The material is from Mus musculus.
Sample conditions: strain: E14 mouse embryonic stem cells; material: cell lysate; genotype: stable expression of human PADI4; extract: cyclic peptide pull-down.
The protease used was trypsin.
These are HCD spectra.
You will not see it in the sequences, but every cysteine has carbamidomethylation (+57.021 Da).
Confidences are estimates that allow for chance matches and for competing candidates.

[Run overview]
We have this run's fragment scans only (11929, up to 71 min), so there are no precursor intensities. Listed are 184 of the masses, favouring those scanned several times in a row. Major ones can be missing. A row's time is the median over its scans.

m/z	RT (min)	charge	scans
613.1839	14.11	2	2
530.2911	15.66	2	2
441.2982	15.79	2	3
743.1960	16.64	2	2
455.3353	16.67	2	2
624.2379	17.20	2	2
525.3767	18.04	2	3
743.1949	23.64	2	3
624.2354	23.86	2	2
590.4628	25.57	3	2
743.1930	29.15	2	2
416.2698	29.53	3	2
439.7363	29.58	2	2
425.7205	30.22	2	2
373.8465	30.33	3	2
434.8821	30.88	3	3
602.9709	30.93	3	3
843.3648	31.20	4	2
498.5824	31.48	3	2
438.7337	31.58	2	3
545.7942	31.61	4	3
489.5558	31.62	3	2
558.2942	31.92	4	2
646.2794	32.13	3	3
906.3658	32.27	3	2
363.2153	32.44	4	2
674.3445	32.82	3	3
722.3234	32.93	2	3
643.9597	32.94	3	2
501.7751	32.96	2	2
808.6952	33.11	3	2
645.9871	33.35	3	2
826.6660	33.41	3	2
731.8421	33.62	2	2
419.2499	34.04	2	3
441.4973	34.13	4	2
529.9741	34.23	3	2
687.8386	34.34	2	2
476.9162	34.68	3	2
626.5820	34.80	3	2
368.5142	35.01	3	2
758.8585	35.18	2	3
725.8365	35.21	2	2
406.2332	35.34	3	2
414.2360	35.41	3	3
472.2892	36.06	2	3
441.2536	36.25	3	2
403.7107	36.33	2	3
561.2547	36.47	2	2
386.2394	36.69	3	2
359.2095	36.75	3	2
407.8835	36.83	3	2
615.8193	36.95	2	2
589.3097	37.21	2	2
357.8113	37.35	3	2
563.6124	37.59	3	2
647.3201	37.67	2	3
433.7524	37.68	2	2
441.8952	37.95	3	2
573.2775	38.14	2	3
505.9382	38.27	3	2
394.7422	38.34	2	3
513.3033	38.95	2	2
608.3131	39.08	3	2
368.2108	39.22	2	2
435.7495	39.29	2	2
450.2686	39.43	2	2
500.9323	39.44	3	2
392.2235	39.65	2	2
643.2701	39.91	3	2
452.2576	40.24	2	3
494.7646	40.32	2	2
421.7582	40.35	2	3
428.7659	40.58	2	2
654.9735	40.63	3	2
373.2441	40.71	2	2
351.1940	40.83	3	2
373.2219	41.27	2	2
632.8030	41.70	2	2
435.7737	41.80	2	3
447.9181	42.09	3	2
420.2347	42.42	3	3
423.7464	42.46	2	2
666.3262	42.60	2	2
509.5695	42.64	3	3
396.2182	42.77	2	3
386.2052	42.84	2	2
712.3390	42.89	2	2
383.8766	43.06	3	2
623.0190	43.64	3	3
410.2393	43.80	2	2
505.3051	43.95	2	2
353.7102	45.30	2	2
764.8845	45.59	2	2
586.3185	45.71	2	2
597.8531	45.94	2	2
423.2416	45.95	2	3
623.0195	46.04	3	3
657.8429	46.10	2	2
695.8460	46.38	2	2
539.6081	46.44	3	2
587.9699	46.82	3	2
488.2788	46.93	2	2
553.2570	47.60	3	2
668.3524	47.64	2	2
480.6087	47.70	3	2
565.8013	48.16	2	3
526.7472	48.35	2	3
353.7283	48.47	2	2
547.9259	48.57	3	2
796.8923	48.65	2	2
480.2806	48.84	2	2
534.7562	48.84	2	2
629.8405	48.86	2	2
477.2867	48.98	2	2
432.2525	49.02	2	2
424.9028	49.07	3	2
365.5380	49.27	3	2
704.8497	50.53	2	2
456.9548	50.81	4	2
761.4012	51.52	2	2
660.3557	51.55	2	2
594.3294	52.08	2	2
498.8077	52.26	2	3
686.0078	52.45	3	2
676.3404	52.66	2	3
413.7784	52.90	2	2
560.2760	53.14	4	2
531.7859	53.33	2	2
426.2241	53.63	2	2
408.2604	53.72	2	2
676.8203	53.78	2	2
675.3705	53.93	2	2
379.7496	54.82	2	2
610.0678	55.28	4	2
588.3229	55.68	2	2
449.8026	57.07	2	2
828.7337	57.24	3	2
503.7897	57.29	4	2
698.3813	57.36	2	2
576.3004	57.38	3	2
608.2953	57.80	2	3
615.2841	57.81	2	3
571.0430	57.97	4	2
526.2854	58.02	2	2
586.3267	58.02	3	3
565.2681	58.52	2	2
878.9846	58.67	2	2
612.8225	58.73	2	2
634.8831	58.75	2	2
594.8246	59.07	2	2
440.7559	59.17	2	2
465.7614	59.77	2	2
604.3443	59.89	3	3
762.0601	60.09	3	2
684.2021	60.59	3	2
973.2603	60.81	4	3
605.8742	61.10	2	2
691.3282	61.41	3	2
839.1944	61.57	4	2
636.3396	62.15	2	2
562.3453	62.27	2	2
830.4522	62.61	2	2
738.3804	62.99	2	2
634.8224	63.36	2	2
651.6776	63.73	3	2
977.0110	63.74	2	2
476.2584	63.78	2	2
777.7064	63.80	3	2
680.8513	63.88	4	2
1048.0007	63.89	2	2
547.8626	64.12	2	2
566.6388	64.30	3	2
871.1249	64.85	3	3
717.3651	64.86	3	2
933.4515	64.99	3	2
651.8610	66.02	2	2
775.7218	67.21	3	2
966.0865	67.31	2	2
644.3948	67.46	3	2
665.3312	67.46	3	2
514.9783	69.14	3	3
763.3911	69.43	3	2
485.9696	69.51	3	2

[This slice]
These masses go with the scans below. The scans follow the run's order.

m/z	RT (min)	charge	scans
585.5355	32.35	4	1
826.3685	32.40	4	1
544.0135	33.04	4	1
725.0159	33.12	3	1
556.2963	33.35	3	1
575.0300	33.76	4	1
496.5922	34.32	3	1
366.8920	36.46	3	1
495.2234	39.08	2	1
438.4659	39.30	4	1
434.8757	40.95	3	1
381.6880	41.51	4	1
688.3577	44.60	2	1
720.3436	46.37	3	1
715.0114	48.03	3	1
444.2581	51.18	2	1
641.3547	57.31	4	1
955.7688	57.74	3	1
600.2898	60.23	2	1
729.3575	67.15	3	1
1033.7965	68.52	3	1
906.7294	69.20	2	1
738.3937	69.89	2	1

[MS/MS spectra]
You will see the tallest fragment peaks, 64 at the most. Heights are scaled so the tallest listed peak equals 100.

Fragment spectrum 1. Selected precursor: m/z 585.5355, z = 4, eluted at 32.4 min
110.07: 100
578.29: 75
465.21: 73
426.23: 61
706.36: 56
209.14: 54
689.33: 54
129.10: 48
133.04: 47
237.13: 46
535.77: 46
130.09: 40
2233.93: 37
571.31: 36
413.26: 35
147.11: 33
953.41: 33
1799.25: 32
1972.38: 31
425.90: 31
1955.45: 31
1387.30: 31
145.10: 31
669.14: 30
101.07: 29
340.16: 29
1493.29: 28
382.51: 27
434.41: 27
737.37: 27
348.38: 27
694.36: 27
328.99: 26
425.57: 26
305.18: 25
Assignment: HVQLTHDKVEAQSCQLCGTK, fairly high
Marked peaks: 110.07 = imm H, 578.29 = y5, 465.21 = y4, 706.36 = y6, 209.14 = a2, 689.33 = y6-NH3, 129.10 = y1-H2O, 133.04 = imm C(cam), 237.13 = b2, 130.09 = y1-NH3, 147.11 = y1, 953.41 = y8, 101.07 = imm Q, 737.37 = b13²⁺, 305.18 = y3

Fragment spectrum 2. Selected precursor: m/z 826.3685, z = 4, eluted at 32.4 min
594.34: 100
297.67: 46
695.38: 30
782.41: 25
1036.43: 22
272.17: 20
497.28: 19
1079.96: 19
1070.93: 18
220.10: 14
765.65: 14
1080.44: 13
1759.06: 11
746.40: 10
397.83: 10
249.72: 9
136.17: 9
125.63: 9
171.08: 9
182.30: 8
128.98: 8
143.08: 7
Assignment: KLNSSSSSSNSSNEREDFDSTSSSSTPPQPR, low
Marked peaks: 594.34 = y5, 297.67 = y5²⁺, 695.38 = y6, 782.41 = y7, 1036.43 = b19²⁺, 272.17 = y2, 497.28 = y4, 1079.96 = b20²⁺

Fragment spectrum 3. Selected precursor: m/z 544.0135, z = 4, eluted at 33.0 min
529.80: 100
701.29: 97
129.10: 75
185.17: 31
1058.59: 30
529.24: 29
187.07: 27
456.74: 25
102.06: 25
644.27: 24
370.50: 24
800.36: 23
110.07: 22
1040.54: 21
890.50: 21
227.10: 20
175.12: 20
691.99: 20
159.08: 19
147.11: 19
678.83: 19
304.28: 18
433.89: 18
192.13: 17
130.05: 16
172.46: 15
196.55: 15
Assignment: RADGEDGVEGEPASLQTADKK, fairly high
Marked peaks: 529.80 = y10²⁺, 701.29 = b7, 129.10 = y1-H2O, 1058.59 = y10, 529.24 = b5, 187.07 = int. AD, 102.06 = imm E, 644.27 = b6, 800.36 = b8, 890.50 = y8, 227.10 = int. EP, 159.08 = int. AS, 147.11 = y1, 678.83 = y13-NH3²⁺

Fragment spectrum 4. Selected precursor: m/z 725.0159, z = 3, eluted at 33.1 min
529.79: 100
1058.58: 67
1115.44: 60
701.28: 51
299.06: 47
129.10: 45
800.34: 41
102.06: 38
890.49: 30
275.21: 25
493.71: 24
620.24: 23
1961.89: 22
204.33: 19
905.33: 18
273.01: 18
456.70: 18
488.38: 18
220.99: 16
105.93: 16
The same neutral mass as scan 3, in a different charge state and at about the same time. The peaks in common include scan 3's b7, y8, y10 and y10²⁺.
Assignment: RADGEDGVEGEPASLQTADKK, fairly high
Marked peaks: 529.79 = y10²⁺, 1058.58 = y10, 1115.44 = b11, 701.28 = b7, 129.10 = y1-H2O, 800.34 = b8, 102.06 = imm E, 890.49 = y8, 275.21 = y2, 493.71 = b10²⁺

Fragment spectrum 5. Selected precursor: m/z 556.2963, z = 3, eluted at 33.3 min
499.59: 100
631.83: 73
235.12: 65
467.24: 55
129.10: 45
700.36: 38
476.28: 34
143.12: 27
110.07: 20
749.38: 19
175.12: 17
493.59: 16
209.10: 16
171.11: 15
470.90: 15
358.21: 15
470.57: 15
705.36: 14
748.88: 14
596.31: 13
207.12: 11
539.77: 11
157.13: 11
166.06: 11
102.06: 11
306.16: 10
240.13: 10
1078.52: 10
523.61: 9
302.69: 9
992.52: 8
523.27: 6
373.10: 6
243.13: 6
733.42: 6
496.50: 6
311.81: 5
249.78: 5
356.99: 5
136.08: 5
Assignment: VAPHALSEEEKSTLR, high
Marked peaks: 499.59 = y13³⁺, 631.83 = y11²⁺, 467.24 = y12³⁺, 700.36 = y12²⁺, 476.28 = y4, 143.12 = a2, 110.07 = imm H, 749.38 = y13²⁺+i, 175.12 = y1, 171.11 = b2, 358.21 = y6-H2O²⁺, 748.88 = y13²⁺, 539.77 = y9²⁺, 102.06 = imm E, 306.16 = int. APH, 1078.52 = y9, 523.61 = y14³⁺+i, 302.69 = y5²⁺, 523.27 = y14³⁺, 733.42 = y6

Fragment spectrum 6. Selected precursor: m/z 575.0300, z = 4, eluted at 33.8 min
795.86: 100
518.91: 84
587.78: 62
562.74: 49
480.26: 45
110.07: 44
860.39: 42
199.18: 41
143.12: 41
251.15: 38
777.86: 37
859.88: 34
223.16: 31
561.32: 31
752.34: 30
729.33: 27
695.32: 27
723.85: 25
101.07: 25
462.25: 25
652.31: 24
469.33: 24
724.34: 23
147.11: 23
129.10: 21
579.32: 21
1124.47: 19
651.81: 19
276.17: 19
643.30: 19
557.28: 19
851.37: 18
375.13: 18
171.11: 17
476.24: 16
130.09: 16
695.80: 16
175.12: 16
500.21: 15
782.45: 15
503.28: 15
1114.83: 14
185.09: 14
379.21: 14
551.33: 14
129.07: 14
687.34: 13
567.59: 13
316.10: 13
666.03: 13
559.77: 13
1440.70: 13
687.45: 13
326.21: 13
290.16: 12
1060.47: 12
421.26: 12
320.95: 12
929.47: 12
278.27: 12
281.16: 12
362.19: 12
Assignment: HIQTVQSGGSQGCWRPGQASR, high
Marked peaks: 795.86 = y15²⁺, 587.78 = y10²⁺, 480.26 = b4, 110.07 = imm H, 860.39 = y16²⁺+i, 251.15 = b2, 859.88 = y16²⁺, 223.16 = a2, 561.32 = b5-H2O, 752.34 = y14²⁺, 695.32 = y12²⁺, 723.85 = y13²⁺, 101.07 = imm Q, 462.25 = b4-H2O, 652.31 = y11²⁺+i, 579.32 = b5, 651.81 = y11²⁺, 643.30 = y11-NH3²⁺, 851.37 = y16-NH3²⁺, 175.12 = y1, 379.21 = b3, 551.33 = a5, 290.16 = b5²⁺, 281.16 = b5-H2O²⁺

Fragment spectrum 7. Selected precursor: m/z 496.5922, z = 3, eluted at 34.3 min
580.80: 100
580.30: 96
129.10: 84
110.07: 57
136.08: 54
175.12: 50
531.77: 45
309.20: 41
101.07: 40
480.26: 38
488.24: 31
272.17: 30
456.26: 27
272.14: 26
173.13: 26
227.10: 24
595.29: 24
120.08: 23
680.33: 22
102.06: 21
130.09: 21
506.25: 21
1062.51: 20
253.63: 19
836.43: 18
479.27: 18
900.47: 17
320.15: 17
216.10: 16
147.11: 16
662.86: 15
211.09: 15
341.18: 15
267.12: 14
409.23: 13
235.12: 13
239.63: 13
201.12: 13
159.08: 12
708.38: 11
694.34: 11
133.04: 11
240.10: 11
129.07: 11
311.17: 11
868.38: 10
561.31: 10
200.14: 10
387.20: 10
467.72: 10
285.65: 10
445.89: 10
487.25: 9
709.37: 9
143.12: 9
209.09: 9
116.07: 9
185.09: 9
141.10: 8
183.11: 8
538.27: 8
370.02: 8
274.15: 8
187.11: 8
Assignment: LSQPPEQLDAHPR, high
Marked peaks: 580.80 = y10²⁺+i, 580.30 = y10²⁺, 110.07 = imm H, 175.12 = y1, 531.77 = y9²⁺, 101.07 = imm Q, 480.26 = y4, 272.17 = y2, 173.13 = a2, 595.29 = y5, 680.33 = int. PPEQLD, 102.06 = imm E, 836.43 = y7, 409.23 = y3, 201.12 = b2, 708.38 = y6, 311.17 = b3-H2O, 183.11 = b2-H2O

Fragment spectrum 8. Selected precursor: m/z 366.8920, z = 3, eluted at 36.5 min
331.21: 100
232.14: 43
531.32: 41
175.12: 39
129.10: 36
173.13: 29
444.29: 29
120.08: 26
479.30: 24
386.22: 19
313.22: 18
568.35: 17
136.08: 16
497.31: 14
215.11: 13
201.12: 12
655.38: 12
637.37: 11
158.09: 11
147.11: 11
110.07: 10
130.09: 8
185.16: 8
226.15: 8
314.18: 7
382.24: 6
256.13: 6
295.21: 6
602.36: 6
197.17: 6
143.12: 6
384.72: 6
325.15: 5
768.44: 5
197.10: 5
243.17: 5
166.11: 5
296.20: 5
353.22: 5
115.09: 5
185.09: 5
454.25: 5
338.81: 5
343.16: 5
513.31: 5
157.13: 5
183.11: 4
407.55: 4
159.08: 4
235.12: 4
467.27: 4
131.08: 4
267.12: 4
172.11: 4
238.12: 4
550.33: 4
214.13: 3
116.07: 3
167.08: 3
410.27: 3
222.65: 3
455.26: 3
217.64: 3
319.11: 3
Assignment: KALPSASLVGR, high
Marked peaks: 331.21 = y3, 232.14 = y2, 531.32 = y5, 175.12 = y1, 173.13 = int. SL-CO, 444.29 = y4, 479.30 = b5-H2O, 313.22 = b3, 568.35 = b6, 497.31 = b5, 215.11 = y2-NH3, 201.12 = int. SL, 655.38 = b7, 637.37 = b7-H2O, 158.09 = y1-NH3, 314.18 = y3-NH3, 256.13 = int. PSA, 295.21 = b3-H2O, 602.36 = y6, 384.72 = y8-H2O²⁺, 768.44 = y8-H2O, 166.11 = y3²⁺, 296.20 = b3-NH3, 185.09 = int. PS, 343.16 = int. PSAS, 513.31 = y5-H2O, 183.11 = b2-NH3, 159.08 = int. SA, 131.08 = int. SA-CO, 238.12 = int. PSA-H2O, 550.33 = b6-H2O, 214.13 = y2-H2O, 167.08 = int. PS-H2O, 410.27 = b4, 222.65 = y4²⁺

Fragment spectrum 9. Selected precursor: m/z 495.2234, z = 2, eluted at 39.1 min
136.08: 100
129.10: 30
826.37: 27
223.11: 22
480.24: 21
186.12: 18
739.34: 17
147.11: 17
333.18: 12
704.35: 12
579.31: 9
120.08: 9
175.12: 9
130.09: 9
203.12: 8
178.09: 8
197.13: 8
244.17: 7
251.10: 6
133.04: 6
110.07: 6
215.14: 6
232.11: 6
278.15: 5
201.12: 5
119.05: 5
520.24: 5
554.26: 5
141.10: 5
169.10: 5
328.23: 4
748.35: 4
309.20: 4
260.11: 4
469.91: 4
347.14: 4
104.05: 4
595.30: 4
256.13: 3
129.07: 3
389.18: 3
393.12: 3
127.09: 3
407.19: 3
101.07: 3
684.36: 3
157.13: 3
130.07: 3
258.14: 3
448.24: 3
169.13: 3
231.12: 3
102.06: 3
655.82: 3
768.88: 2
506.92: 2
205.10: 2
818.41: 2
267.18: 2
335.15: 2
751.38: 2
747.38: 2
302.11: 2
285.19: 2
Assignment: YSCVFGEK, high
Marked peaks: 136.08 = imm Y, 129.10 = y1-H2O, 826.37 = y7, 223.11 = a2, 480.24 = y4, 739.34 = y6, 147.11 = y1, 333.18 = y3, 579.31 = y5, 120.08 = imm F, 130.09 = y1-NH3, 251.10 = b2, 133.04 = imm C(cam), 232.11 = y4-NH3²⁺, 260.11 = int. CV, 347.14 = int. SCV, 393.12 = b3-H2O, 258.14 = y2-H2O, 102.06 = imm E, 205.10 = int. FG

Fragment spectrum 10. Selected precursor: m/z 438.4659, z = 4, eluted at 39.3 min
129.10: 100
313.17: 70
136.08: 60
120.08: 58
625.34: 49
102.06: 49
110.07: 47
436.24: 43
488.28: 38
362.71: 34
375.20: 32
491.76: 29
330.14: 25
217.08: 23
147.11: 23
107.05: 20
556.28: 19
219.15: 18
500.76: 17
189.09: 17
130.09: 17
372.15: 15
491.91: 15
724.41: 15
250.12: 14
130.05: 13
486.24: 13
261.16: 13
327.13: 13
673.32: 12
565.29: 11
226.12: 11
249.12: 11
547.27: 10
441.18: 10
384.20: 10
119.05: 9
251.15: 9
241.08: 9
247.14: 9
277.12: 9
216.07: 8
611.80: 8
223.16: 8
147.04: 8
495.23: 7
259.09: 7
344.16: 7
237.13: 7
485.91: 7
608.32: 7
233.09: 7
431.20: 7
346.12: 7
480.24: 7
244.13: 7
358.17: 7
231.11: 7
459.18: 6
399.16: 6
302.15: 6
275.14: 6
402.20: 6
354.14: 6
Assignment: NYKSEEEFVHINNK, high
Marked peaks: 129.10 = y1-H2O, 313.17 = y5²⁺, 136.08 = imm Y, 120.08 = imm F, 625.34 = y5, 102.06 = imm E, 110.07 = imm H, 436.24 = y7²⁺, 488.28 = y4, 362.71 = y6²⁺, 375.20 = y3, 491.76 = y8-H2O²⁺, 217.08 = int. SE, 147.11 = y1, 556.28 = y9-H2O²⁺, 219.15 = int. FV-CO, 500.76 = y8²⁺, 189.09 = int. SE-CO, 130.09 = y1-NH3, 491.91 = y12³⁺, 724.41 = y6, 250.12 = a2, 261.16 = y2, 673.32 = y11²⁺, 565.29 = y9²⁺, 249.12 = int. EF-CO, 384.20 = int. FVH, 251.15 = int. HI, 241.08 = int. EE-H2O, 247.14 = int. FV, 277.12 = int. EF, 223.16 = int. HI-CO, 259.09 = int. EE, 237.13 = int. VH, 608.32 = y5-NH3, 346.12 = int. SEE, 244.13 = y2-NH3, 358.17 = y3-NH3

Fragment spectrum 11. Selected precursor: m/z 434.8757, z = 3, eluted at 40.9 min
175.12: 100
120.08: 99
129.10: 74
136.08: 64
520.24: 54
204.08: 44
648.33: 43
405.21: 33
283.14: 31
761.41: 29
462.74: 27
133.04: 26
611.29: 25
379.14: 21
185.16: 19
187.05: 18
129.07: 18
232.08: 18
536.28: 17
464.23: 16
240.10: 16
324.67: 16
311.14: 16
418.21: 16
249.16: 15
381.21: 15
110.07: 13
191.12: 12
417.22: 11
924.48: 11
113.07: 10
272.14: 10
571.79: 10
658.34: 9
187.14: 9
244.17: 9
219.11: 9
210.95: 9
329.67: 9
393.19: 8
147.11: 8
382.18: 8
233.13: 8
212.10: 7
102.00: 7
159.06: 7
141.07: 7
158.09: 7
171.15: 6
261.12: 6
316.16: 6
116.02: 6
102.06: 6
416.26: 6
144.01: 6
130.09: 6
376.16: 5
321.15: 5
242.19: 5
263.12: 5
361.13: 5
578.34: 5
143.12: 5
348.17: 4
Assignment: CAFYLKDTER, high
Marked peaks: 175.12 = y1, 120.08 = imm F, 136.08 = imm Y, 520.24 = y4, 204.08 = a2, 648.33 = y5, 405.21 = y3, 283.14 = int. FY-CO, 761.41 = y6, 462.74 = y7²⁺, 133.04 = a1, 379.14 = b3, 232.08 = b2, 536.28 = y8²⁺, 324.67 = y5²⁺, 311.14 = int. FY, 381.21 = y6²⁺, 191.12 = int. AF-CO, 924.48 = y7, 571.79 = y9²⁺, 219.11 = int. AF, 382.18 = int. AFY, 158.09 = y1-NH3, 316.16 = y5-NH3²⁺, 102.06 = imm E, 242.19 = int. LK, 361.13 = b3-H2O

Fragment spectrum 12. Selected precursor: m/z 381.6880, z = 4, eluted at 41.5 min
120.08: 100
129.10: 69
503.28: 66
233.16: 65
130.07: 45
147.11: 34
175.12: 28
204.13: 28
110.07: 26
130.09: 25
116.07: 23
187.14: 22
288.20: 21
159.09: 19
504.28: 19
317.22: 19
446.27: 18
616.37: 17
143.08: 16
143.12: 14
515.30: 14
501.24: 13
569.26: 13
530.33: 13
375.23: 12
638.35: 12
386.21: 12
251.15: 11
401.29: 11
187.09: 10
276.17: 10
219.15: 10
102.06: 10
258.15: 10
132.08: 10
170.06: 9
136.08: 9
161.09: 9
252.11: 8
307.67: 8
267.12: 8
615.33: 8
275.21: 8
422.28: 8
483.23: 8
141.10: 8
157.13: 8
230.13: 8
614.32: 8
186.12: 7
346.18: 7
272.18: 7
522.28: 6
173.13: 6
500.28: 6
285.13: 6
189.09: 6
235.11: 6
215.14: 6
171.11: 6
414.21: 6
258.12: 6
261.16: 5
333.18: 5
Assignment: STLHNWM(ox)SEFKK, fairly high
Marked peaks: 120.08 = imm F, 129.10 = y1-H2O, 147.11 = y1, 110.07 = imm H, 130.09 = y1-NH3, 159.09 = imm W, 638.35 = y5, 102.06 = imm E, 161.09 = a2, 275.21 = y2, 422.28 = y3, 189.09 = b2

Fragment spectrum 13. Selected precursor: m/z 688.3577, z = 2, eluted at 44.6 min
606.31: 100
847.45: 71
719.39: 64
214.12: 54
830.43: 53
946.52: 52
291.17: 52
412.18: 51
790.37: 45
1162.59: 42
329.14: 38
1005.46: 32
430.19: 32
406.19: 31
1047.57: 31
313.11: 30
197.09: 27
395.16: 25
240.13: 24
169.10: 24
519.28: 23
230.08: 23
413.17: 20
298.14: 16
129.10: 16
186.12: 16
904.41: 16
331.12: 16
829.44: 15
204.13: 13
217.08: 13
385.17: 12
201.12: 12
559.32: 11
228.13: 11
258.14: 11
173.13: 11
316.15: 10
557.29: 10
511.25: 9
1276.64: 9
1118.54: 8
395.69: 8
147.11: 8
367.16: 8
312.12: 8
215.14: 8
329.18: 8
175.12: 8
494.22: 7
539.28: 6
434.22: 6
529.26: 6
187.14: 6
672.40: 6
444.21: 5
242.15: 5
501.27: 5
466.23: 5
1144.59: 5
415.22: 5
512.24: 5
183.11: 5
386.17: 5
Assignment: VNDTVQISLDSGK, high
Marked peaks: 606.31 = y6, 847.45 = y8, 719.39 = y7, 214.12 = b2, 830.43 = y8-NH3, 946.52 = y9, 291.17 = y3, 412.18 = b4-H2O, 1162.59 = y11, 329.14 = b3, 430.19 = b4, 406.19 = y4, 1047.57 = y10, 313.11 = int. NDT-H2O, 197.09 = b2-NH3, 519.28 = y5, 230.08 = int. ND, 413.17 = b4-NH3, 298.14 = int. DTV-H2O, 129.10 = y1-H2O, 186.12 = a2, 331.12 = int. NDT, 829.44 = y8-H2O, 204.13 = y2, 217.08 = int. DT, 201.12 = int. TV, 228.13 = int. VQ, 173.13 = int. TV-CO, 316.15 = int. DTV, 511.25 = b5-H2O, 1276.64 = y12, 147.11 = y1, 312.12 = b3-NH3, 329.18 = int. TVQ, 529.26 = b5, 444.21 = int. DTVQ, 242.15 = int. QI, 501.27 = y5-H2O, 1144.59 = y11-H2O, 415.22 = y8-H2O²⁺, 512.24 = b5-NH3, 183.11 = int. TV-H2O

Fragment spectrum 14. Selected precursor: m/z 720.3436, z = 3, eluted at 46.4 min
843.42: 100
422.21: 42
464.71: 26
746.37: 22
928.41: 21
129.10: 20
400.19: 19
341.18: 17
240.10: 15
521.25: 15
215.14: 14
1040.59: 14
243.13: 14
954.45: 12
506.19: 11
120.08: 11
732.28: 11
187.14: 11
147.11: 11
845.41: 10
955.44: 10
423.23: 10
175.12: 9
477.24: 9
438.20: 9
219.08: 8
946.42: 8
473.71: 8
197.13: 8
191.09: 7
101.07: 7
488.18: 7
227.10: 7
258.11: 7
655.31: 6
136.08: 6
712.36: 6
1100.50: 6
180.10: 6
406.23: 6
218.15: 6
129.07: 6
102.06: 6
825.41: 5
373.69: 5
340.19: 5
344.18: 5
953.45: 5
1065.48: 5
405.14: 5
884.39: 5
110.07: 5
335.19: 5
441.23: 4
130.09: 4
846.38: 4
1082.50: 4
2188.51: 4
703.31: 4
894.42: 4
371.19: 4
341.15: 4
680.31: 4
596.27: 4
Assignment: M(ox)AGETPELTLEQPPQDASTK, high
Marked peaks: 843.42 = y8, 422.21 = y8²⁺, 746.37 = y7, 928.41 = b9-H2O, 129.10 = y1-H2O, 240.10 = int. EQ-H2O, 521.25 = y5, 215.14 = int. LT, 243.13 = int. EL, 954.45 = y9-NH3, 506.19 = b5, 732.28 = b7, 187.14 = int. LT-CO, 147.11 = y1, 477.24 = y9-H2O²⁺, 438.20 = int. PPQD, 219.08 = b2, 946.42 = b9, 197.13 = int. LT-H2O, 191.09 = a2, 101.07 = imm Q, 488.18 = b5-H2O, 227.10 = int. PE, 258.11 = int. EQ, 406.23 = y4, 129.07 = int. AG, 102.06 = imm E, 825.41 = y8-H2O, 373.69 = y7²⁺, 340.19 = int. PEL, 344.18 = int. ELT, 405.14 = b4, 335.19 = y3, 441.23 = int. TPEL, 130.09 = y1-NH3, 1082.50 = y10-H2O, 371.19 = int. LEQ, 341.15 = b4-CH4SO, 596.27 = int. PPQDAS

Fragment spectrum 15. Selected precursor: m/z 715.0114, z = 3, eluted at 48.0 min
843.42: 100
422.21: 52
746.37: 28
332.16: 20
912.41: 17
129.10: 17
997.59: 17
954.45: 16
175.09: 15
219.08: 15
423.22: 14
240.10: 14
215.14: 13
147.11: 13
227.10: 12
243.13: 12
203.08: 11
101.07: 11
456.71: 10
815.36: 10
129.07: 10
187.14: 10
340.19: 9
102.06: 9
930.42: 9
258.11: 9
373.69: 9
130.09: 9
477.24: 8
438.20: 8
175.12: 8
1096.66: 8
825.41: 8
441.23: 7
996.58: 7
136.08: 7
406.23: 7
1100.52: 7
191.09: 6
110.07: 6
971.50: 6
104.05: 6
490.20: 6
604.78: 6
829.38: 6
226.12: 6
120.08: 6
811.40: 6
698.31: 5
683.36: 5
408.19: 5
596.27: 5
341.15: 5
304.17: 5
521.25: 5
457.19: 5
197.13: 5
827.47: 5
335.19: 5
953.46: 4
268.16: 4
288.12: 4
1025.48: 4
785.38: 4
Against scan 14, this peptide measures about 16.00 Da lighter. The peaks in common include that scan's y1, y3, y4, y5, y7, y7²⁺, y8 and y8²⁺. Shifted by that mass: scan 14's b2 to 203.08, b5 to 490.20, b9 to 930.42.
Assignment: MAGETPELTLEQPPQDASTK, high
Marked peaks: 843.42 = y8, 422.21 = y8²⁺, 746.37 = y7, 912.41 = b9-H2O, 129.10 = y1-H2O, 954.45 = y9-NH3, 175.09 = a2, 240.10 = int. EQ-H2O, 215.14 = int. LT, 147.11 = y1, 227.10 = int. PE, 243.13 = int. EL, 203.08 = b2, 101.07 = imm Q, 129.07 = int. AG, 187.14 = int. LT-CO, 340.19 = int. PEL, 102.06 = imm E, 930.42 = b9, 258.11 = int. EQ, 373.69 = y7²⁺, 130.09 = y1-NH3, 477.24 = y9-H2O²⁺, 438.20 = int. PPQD, 825.41 = y8-H2O, 441.23 = int. TPEL, 406.23 = y4, 1100.52 = y10, 104.05 = imm M, 490.20 = b5, 829.38 = b8, 226.12 = int. QP, 683.36 = int. PELTLE, 596.27 = int. PPQDAS, 341.15 = int. PQD, 521.25 = y5, 457.19 = int. ETPE, 197.13 = int. LT-H2O, 335.19 = y3, 953.46 = y9-H2O, 288.12 = int. GET

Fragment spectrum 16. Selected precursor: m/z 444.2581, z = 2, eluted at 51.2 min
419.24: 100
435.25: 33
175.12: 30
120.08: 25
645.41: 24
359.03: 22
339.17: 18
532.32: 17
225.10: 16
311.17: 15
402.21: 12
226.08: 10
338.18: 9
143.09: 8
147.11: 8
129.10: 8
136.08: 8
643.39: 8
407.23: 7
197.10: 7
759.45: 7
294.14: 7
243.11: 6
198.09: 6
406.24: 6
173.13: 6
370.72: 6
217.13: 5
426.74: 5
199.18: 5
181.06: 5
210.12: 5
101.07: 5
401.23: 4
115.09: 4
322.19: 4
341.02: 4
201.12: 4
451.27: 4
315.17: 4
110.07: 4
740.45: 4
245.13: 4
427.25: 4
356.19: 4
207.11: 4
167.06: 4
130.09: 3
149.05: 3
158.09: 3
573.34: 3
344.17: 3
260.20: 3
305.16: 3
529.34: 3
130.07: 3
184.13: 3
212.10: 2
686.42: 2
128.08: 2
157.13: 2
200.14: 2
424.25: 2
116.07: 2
Assignment: QNLIPFR, high
Marked peaks: 419.24 = y3, 435.25 = p-H2O²⁺, 175.12 = y1, 120.08 = imm F, 645.41 = y5, 339.17 = b3-NH3, 532.32 = y4, 225.10 = b2-H2O, 402.21 = y3-NH3, 226.08 = b2-NH3, 338.18 = b3-H2O, 759.45 = y6, 243.11 = b2, 217.13 = int. PF-CO, 101.07 = a1, 401.23 = y3-H2O, 322.19 = y2, 451.27 = b4-H2O, 245.13 = int. PF, 356.19 = b3, 158.09 = y1-NH3, 305.16 = y2-NH3

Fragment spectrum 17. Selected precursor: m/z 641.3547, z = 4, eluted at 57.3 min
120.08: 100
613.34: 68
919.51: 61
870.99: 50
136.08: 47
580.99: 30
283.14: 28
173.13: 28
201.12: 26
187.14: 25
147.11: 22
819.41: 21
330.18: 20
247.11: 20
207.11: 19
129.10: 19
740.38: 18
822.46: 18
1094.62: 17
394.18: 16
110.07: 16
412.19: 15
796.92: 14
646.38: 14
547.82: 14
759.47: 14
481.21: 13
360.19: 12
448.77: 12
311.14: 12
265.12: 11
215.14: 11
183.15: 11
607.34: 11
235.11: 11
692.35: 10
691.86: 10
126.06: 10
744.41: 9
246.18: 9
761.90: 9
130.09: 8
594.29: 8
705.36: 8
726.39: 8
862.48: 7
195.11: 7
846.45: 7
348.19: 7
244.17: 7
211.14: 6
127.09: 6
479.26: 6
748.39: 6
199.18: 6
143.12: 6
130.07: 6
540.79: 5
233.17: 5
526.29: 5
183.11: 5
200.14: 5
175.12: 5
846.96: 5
Assignment: ISFYTLPPPTHTLPTHLSAEIVK, high
Marked peaks: 120.08 = imm F, 613.34 = y17³⁺, 919.51 = y17²⁺, 870.99 = y16²⁺, 136.08 = imm Y, 580.99 = y16³⁺, 283.14 = int. FY-CO, 173.13 = a2, 201.12 = b2, 187.14 = int. TL-CO, 147.11 = y1, 330.18 = b3-H2O, 247.11 = int. YT-H2O, 207.11 = int. SF-CO, 129.10 = y1-H2O, 822.46 = y15²⁺, 1094.62 = y10, 394.18 = int. FYT-H2O, 110.07 = imm H, 412.19 = int. FYT, 646.38 = y6, 547.82 = y10²⁺, 759.47 = y7, 448.77 = y8²⁺, 311.14 = int. FY, 265.12 = int. YT, 215.14 = int. TL, 183.15 = int. LP-CO, 235.11 = int. SF, 246.18 = y2, 130.09 = y1-NH3, 594.29 = b5-H2O, 862.48 = y16-NH3²⁺, 195.11 = int. PP, 348.19 = b3, 211.14 = int. LP, 183.11 = b2-H2O

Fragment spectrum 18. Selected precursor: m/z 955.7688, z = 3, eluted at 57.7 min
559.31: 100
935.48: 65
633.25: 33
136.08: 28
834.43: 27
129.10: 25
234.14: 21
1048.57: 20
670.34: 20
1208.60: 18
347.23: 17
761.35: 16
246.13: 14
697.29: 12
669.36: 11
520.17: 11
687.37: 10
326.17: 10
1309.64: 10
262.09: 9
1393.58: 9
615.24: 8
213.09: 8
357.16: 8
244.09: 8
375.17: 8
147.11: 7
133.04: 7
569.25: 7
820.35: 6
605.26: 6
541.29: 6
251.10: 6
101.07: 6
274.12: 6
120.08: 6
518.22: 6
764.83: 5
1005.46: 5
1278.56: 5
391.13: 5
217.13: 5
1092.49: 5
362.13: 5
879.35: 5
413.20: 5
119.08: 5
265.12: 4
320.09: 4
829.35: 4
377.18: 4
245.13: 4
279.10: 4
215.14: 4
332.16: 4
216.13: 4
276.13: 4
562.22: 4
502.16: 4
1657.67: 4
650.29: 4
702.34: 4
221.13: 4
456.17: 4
Assignment: AGDM(ox)ELKPFSGEDYTCITFQPDLSK, high
Marked peaks: 559.31 = y5, 935.48 = y8, 633.25 = b6, 136.08 = imm Y, 834.43 = y7, 129.10 = y1-H2O, 234.14 = y2, 1048.57 = y9, 670.34 = y6-NH3, 1208.60 = y10, 347.23 = y3, 761.35 = b7, 246.13 = int. CI-CO, 697.29 = b13²⁺, 669.36 = y6-H2O, 520.17 = b5, 687.37 = y6, 326.17 = int. PDL, 1309.64 = y11, 262.09 = int. TC, 1393.58 = b13, 615.24 = b6-H2O, 213.09 = int. PD, 357.16 = int. TCI-H2O, 244.09 = b3, 375.17 = int. TCI, 147.11 = y1, 133.04 = imm C(cam), 569.25 = b6-CH4SO, 820.35 = b15-H2O²⁺, 605.26 = a6, 541.29 = y5-H2O, 251.10 = int. DY-CO, 101.07 = a2, 274.12 = int. CI, 120.08 = imm F, 518.22 = int. PFSGE, 1005.46 = b9, 1278.56 = b12, 391.13 = b4, 217.13 = int. PF-CO, 1092.49 = b10, 413.20 = int. PDLS, 265.12 = int. YT, 320.09 = int. GDM(ox), 829.35 = b15²⁺, 377.18 = int. TFQ, 245.13 = int. PF, 279.10 = int. DY, 215.14 = int. IT, 332.16 = int. PFS, 216.13 = y2-H2O, 276.13 = int. FQ, 502.16 = b5-H2O, 456.17 = b5-CH4SO

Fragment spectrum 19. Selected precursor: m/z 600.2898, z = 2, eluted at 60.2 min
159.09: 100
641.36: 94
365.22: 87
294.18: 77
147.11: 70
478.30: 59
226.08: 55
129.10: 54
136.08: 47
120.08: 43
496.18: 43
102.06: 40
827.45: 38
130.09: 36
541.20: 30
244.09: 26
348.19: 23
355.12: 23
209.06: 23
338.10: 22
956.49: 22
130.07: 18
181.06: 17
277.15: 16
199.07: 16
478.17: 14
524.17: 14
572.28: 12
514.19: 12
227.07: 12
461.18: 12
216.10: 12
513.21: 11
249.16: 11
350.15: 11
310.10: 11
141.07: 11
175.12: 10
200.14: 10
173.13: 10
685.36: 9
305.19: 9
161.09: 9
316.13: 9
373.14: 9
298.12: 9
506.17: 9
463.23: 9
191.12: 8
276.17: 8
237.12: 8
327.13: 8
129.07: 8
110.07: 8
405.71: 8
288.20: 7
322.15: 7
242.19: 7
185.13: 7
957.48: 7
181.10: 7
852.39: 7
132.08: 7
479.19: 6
Assignment: ENEWYLAFK, high
Marked peaks: 159.09 = imm W, 641.36 = y5, 365.22 = y3, 294.18 = y2, 147.11 = y1, 478.30 = y4, 226.08 = b2-H2O, 129.10 = y1-H2O, 136.08 = imm Y, 120.08 = imm F, 102.06 = a1, 827.45 = y6, 130.09 = y1-NH3, 541.20 = b4-H2O, 244.09 = b2, 348.19 = y3-NH3, 355.12 = b3-H2O, 956.49 = y7, 277.15 = y2-NH3, 227.07 = b2-NH3, 461.18 = int. EWY-H2O, 216.10 = a2, 350.15 = int. WY, 316.13 = int. EW, 373.14 = b3, 298.12 = int. EW-H2O, 463.23 = int. WYL, 276.17 = y2-H2O, 405.71 = y6-NH3²⁺, 322.15 = int. WY-CO, 185.13 = int. LA, 479.19 = int. EWY

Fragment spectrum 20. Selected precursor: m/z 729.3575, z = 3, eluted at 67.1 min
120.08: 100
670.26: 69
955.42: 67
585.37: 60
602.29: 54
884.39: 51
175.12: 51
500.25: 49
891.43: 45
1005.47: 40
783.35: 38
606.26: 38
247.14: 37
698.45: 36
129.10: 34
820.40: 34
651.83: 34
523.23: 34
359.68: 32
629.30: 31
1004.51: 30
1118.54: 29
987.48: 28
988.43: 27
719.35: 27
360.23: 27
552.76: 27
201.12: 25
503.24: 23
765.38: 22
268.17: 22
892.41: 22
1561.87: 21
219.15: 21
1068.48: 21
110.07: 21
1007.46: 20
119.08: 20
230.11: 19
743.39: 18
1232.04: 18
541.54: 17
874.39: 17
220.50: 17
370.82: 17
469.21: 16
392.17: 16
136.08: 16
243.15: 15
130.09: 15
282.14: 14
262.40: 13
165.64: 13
Assignment: TQGNVFATDAILATLM(ox)SCTR, high
Marked peaks: 120.08 = imm F, 670.26 = y5, 955.42 = y8, 884.39 = y7, 175.12 = y1, 500.25 = b5, 891.43 = y8-CH4SO, 1005.47 = b10, 783.35 = y6, 606.26 = y5-CH4SO, 820.40 = y7-CH4SO, 523.23 = y4, 629.30 = b6-H2O, 1004.51 = y9-CH4SO, 1118.54 = b11, 988.43 = b10-NH3, 719.35 = y6-CH4SO, 230.11 = b2, 469.21 = y8-H2O²⁺, 392.17 = y6²⁺

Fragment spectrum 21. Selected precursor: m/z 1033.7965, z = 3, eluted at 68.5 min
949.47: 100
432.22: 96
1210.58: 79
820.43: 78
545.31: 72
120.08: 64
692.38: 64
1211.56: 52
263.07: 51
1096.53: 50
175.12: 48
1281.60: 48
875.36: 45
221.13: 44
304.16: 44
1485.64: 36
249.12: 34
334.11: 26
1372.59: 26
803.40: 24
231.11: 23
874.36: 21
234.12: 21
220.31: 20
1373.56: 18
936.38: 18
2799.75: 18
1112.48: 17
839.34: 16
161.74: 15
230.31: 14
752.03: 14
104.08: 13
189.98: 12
Assignment: FTLDCTHPVEDGIM(ox)DAANFEQFLQER, high
Marked peaks: 949.47 = y7, 432.22 = y3, 1210.58 = y9, 820.43 = y6, 545.31 = y4, 120.08 = imm F, 692.38 = y5, 263.07 = int. M(ox)D, 1096.53 = y8, 175.12 = y1, 1281.60 = y10, 875.36 = b7, 221.13 = a2, 304.16 = y2, 249.12 = b2, 334.11 = int. M(ox)DA, 1372.59 = b12, 803.40 = y6-NH3, 231.11 = b2-H2O, 874.36 = b15²⁺

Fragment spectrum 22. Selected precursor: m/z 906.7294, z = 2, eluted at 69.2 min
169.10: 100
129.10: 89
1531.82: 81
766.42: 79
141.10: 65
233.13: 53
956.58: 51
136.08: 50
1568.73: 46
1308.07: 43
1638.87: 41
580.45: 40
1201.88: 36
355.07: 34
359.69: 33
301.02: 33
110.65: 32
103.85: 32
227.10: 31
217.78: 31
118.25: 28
Assignment: unknown

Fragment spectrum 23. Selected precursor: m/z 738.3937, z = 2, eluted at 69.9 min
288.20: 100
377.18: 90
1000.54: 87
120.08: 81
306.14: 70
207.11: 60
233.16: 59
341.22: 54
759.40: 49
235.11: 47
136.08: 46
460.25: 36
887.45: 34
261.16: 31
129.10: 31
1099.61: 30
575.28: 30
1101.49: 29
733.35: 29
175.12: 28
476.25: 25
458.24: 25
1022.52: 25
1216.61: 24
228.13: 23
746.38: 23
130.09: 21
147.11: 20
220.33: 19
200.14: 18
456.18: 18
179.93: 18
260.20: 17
Assignment: SFAAVIQALDGDIR, high
Marked peaks: 288.20 = y2, 377.18 = b4, 1000.54 = y9, 120.08 = imm F, 306.14 = b3, 207.11 = a2, 341.22 = int. VIQ, 759.40 = y7, 235.11 = b2, 460.25 = y4, 887.45 = y8, 1099.61 = y10, 575.28 = y5, 175.12 = y1, 476.25 = b5, 458.24 = b5-H2O

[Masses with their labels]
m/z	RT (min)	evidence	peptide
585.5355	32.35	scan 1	HVQLTHDKVEAQSCQLCGTK
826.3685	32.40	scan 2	KLNSSSSSSNSSNEREDFDSTSSSSTPPQPR (uncertain)
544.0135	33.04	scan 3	RADGEDGVEGEPASLQTADKK
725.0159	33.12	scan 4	RADGEDGVEGEPASLQTADKK
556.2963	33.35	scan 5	VAPHALSEEEKSTLR
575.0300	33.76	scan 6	HIQTVQSGGSQGCWRPGQASR
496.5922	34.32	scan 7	LSQPPEQLDAHPR
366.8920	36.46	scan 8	KALPSASLVGR
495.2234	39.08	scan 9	YSCVFGEK
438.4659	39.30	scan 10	NYKSEEEFVHINNK
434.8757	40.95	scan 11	CAFYLKDTER
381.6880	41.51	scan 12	STLHNWM(ox)SEFKK
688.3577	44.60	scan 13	VNDTVQISLDSGK
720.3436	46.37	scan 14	M(ox)AGETPELTLEQPPQDASTK
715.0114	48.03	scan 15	MAGETPELTLEQPPQDASTK
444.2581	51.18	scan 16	QNLIPFR
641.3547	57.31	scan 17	ISFYTLPPPTHTLPTHLSAEIVK
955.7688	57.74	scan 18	AGDM(ox)ELKPFSGEDYTCITFQPDLSK
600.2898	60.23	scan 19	ENEWYLAFK
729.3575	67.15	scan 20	TQGNVFATDAILATLM(ox)SCTR
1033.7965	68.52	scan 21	FTLDCTHPVEDGIM(ox)DAANFEQFLQER
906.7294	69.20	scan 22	no label
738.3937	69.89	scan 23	SFAAVIQALDGDIR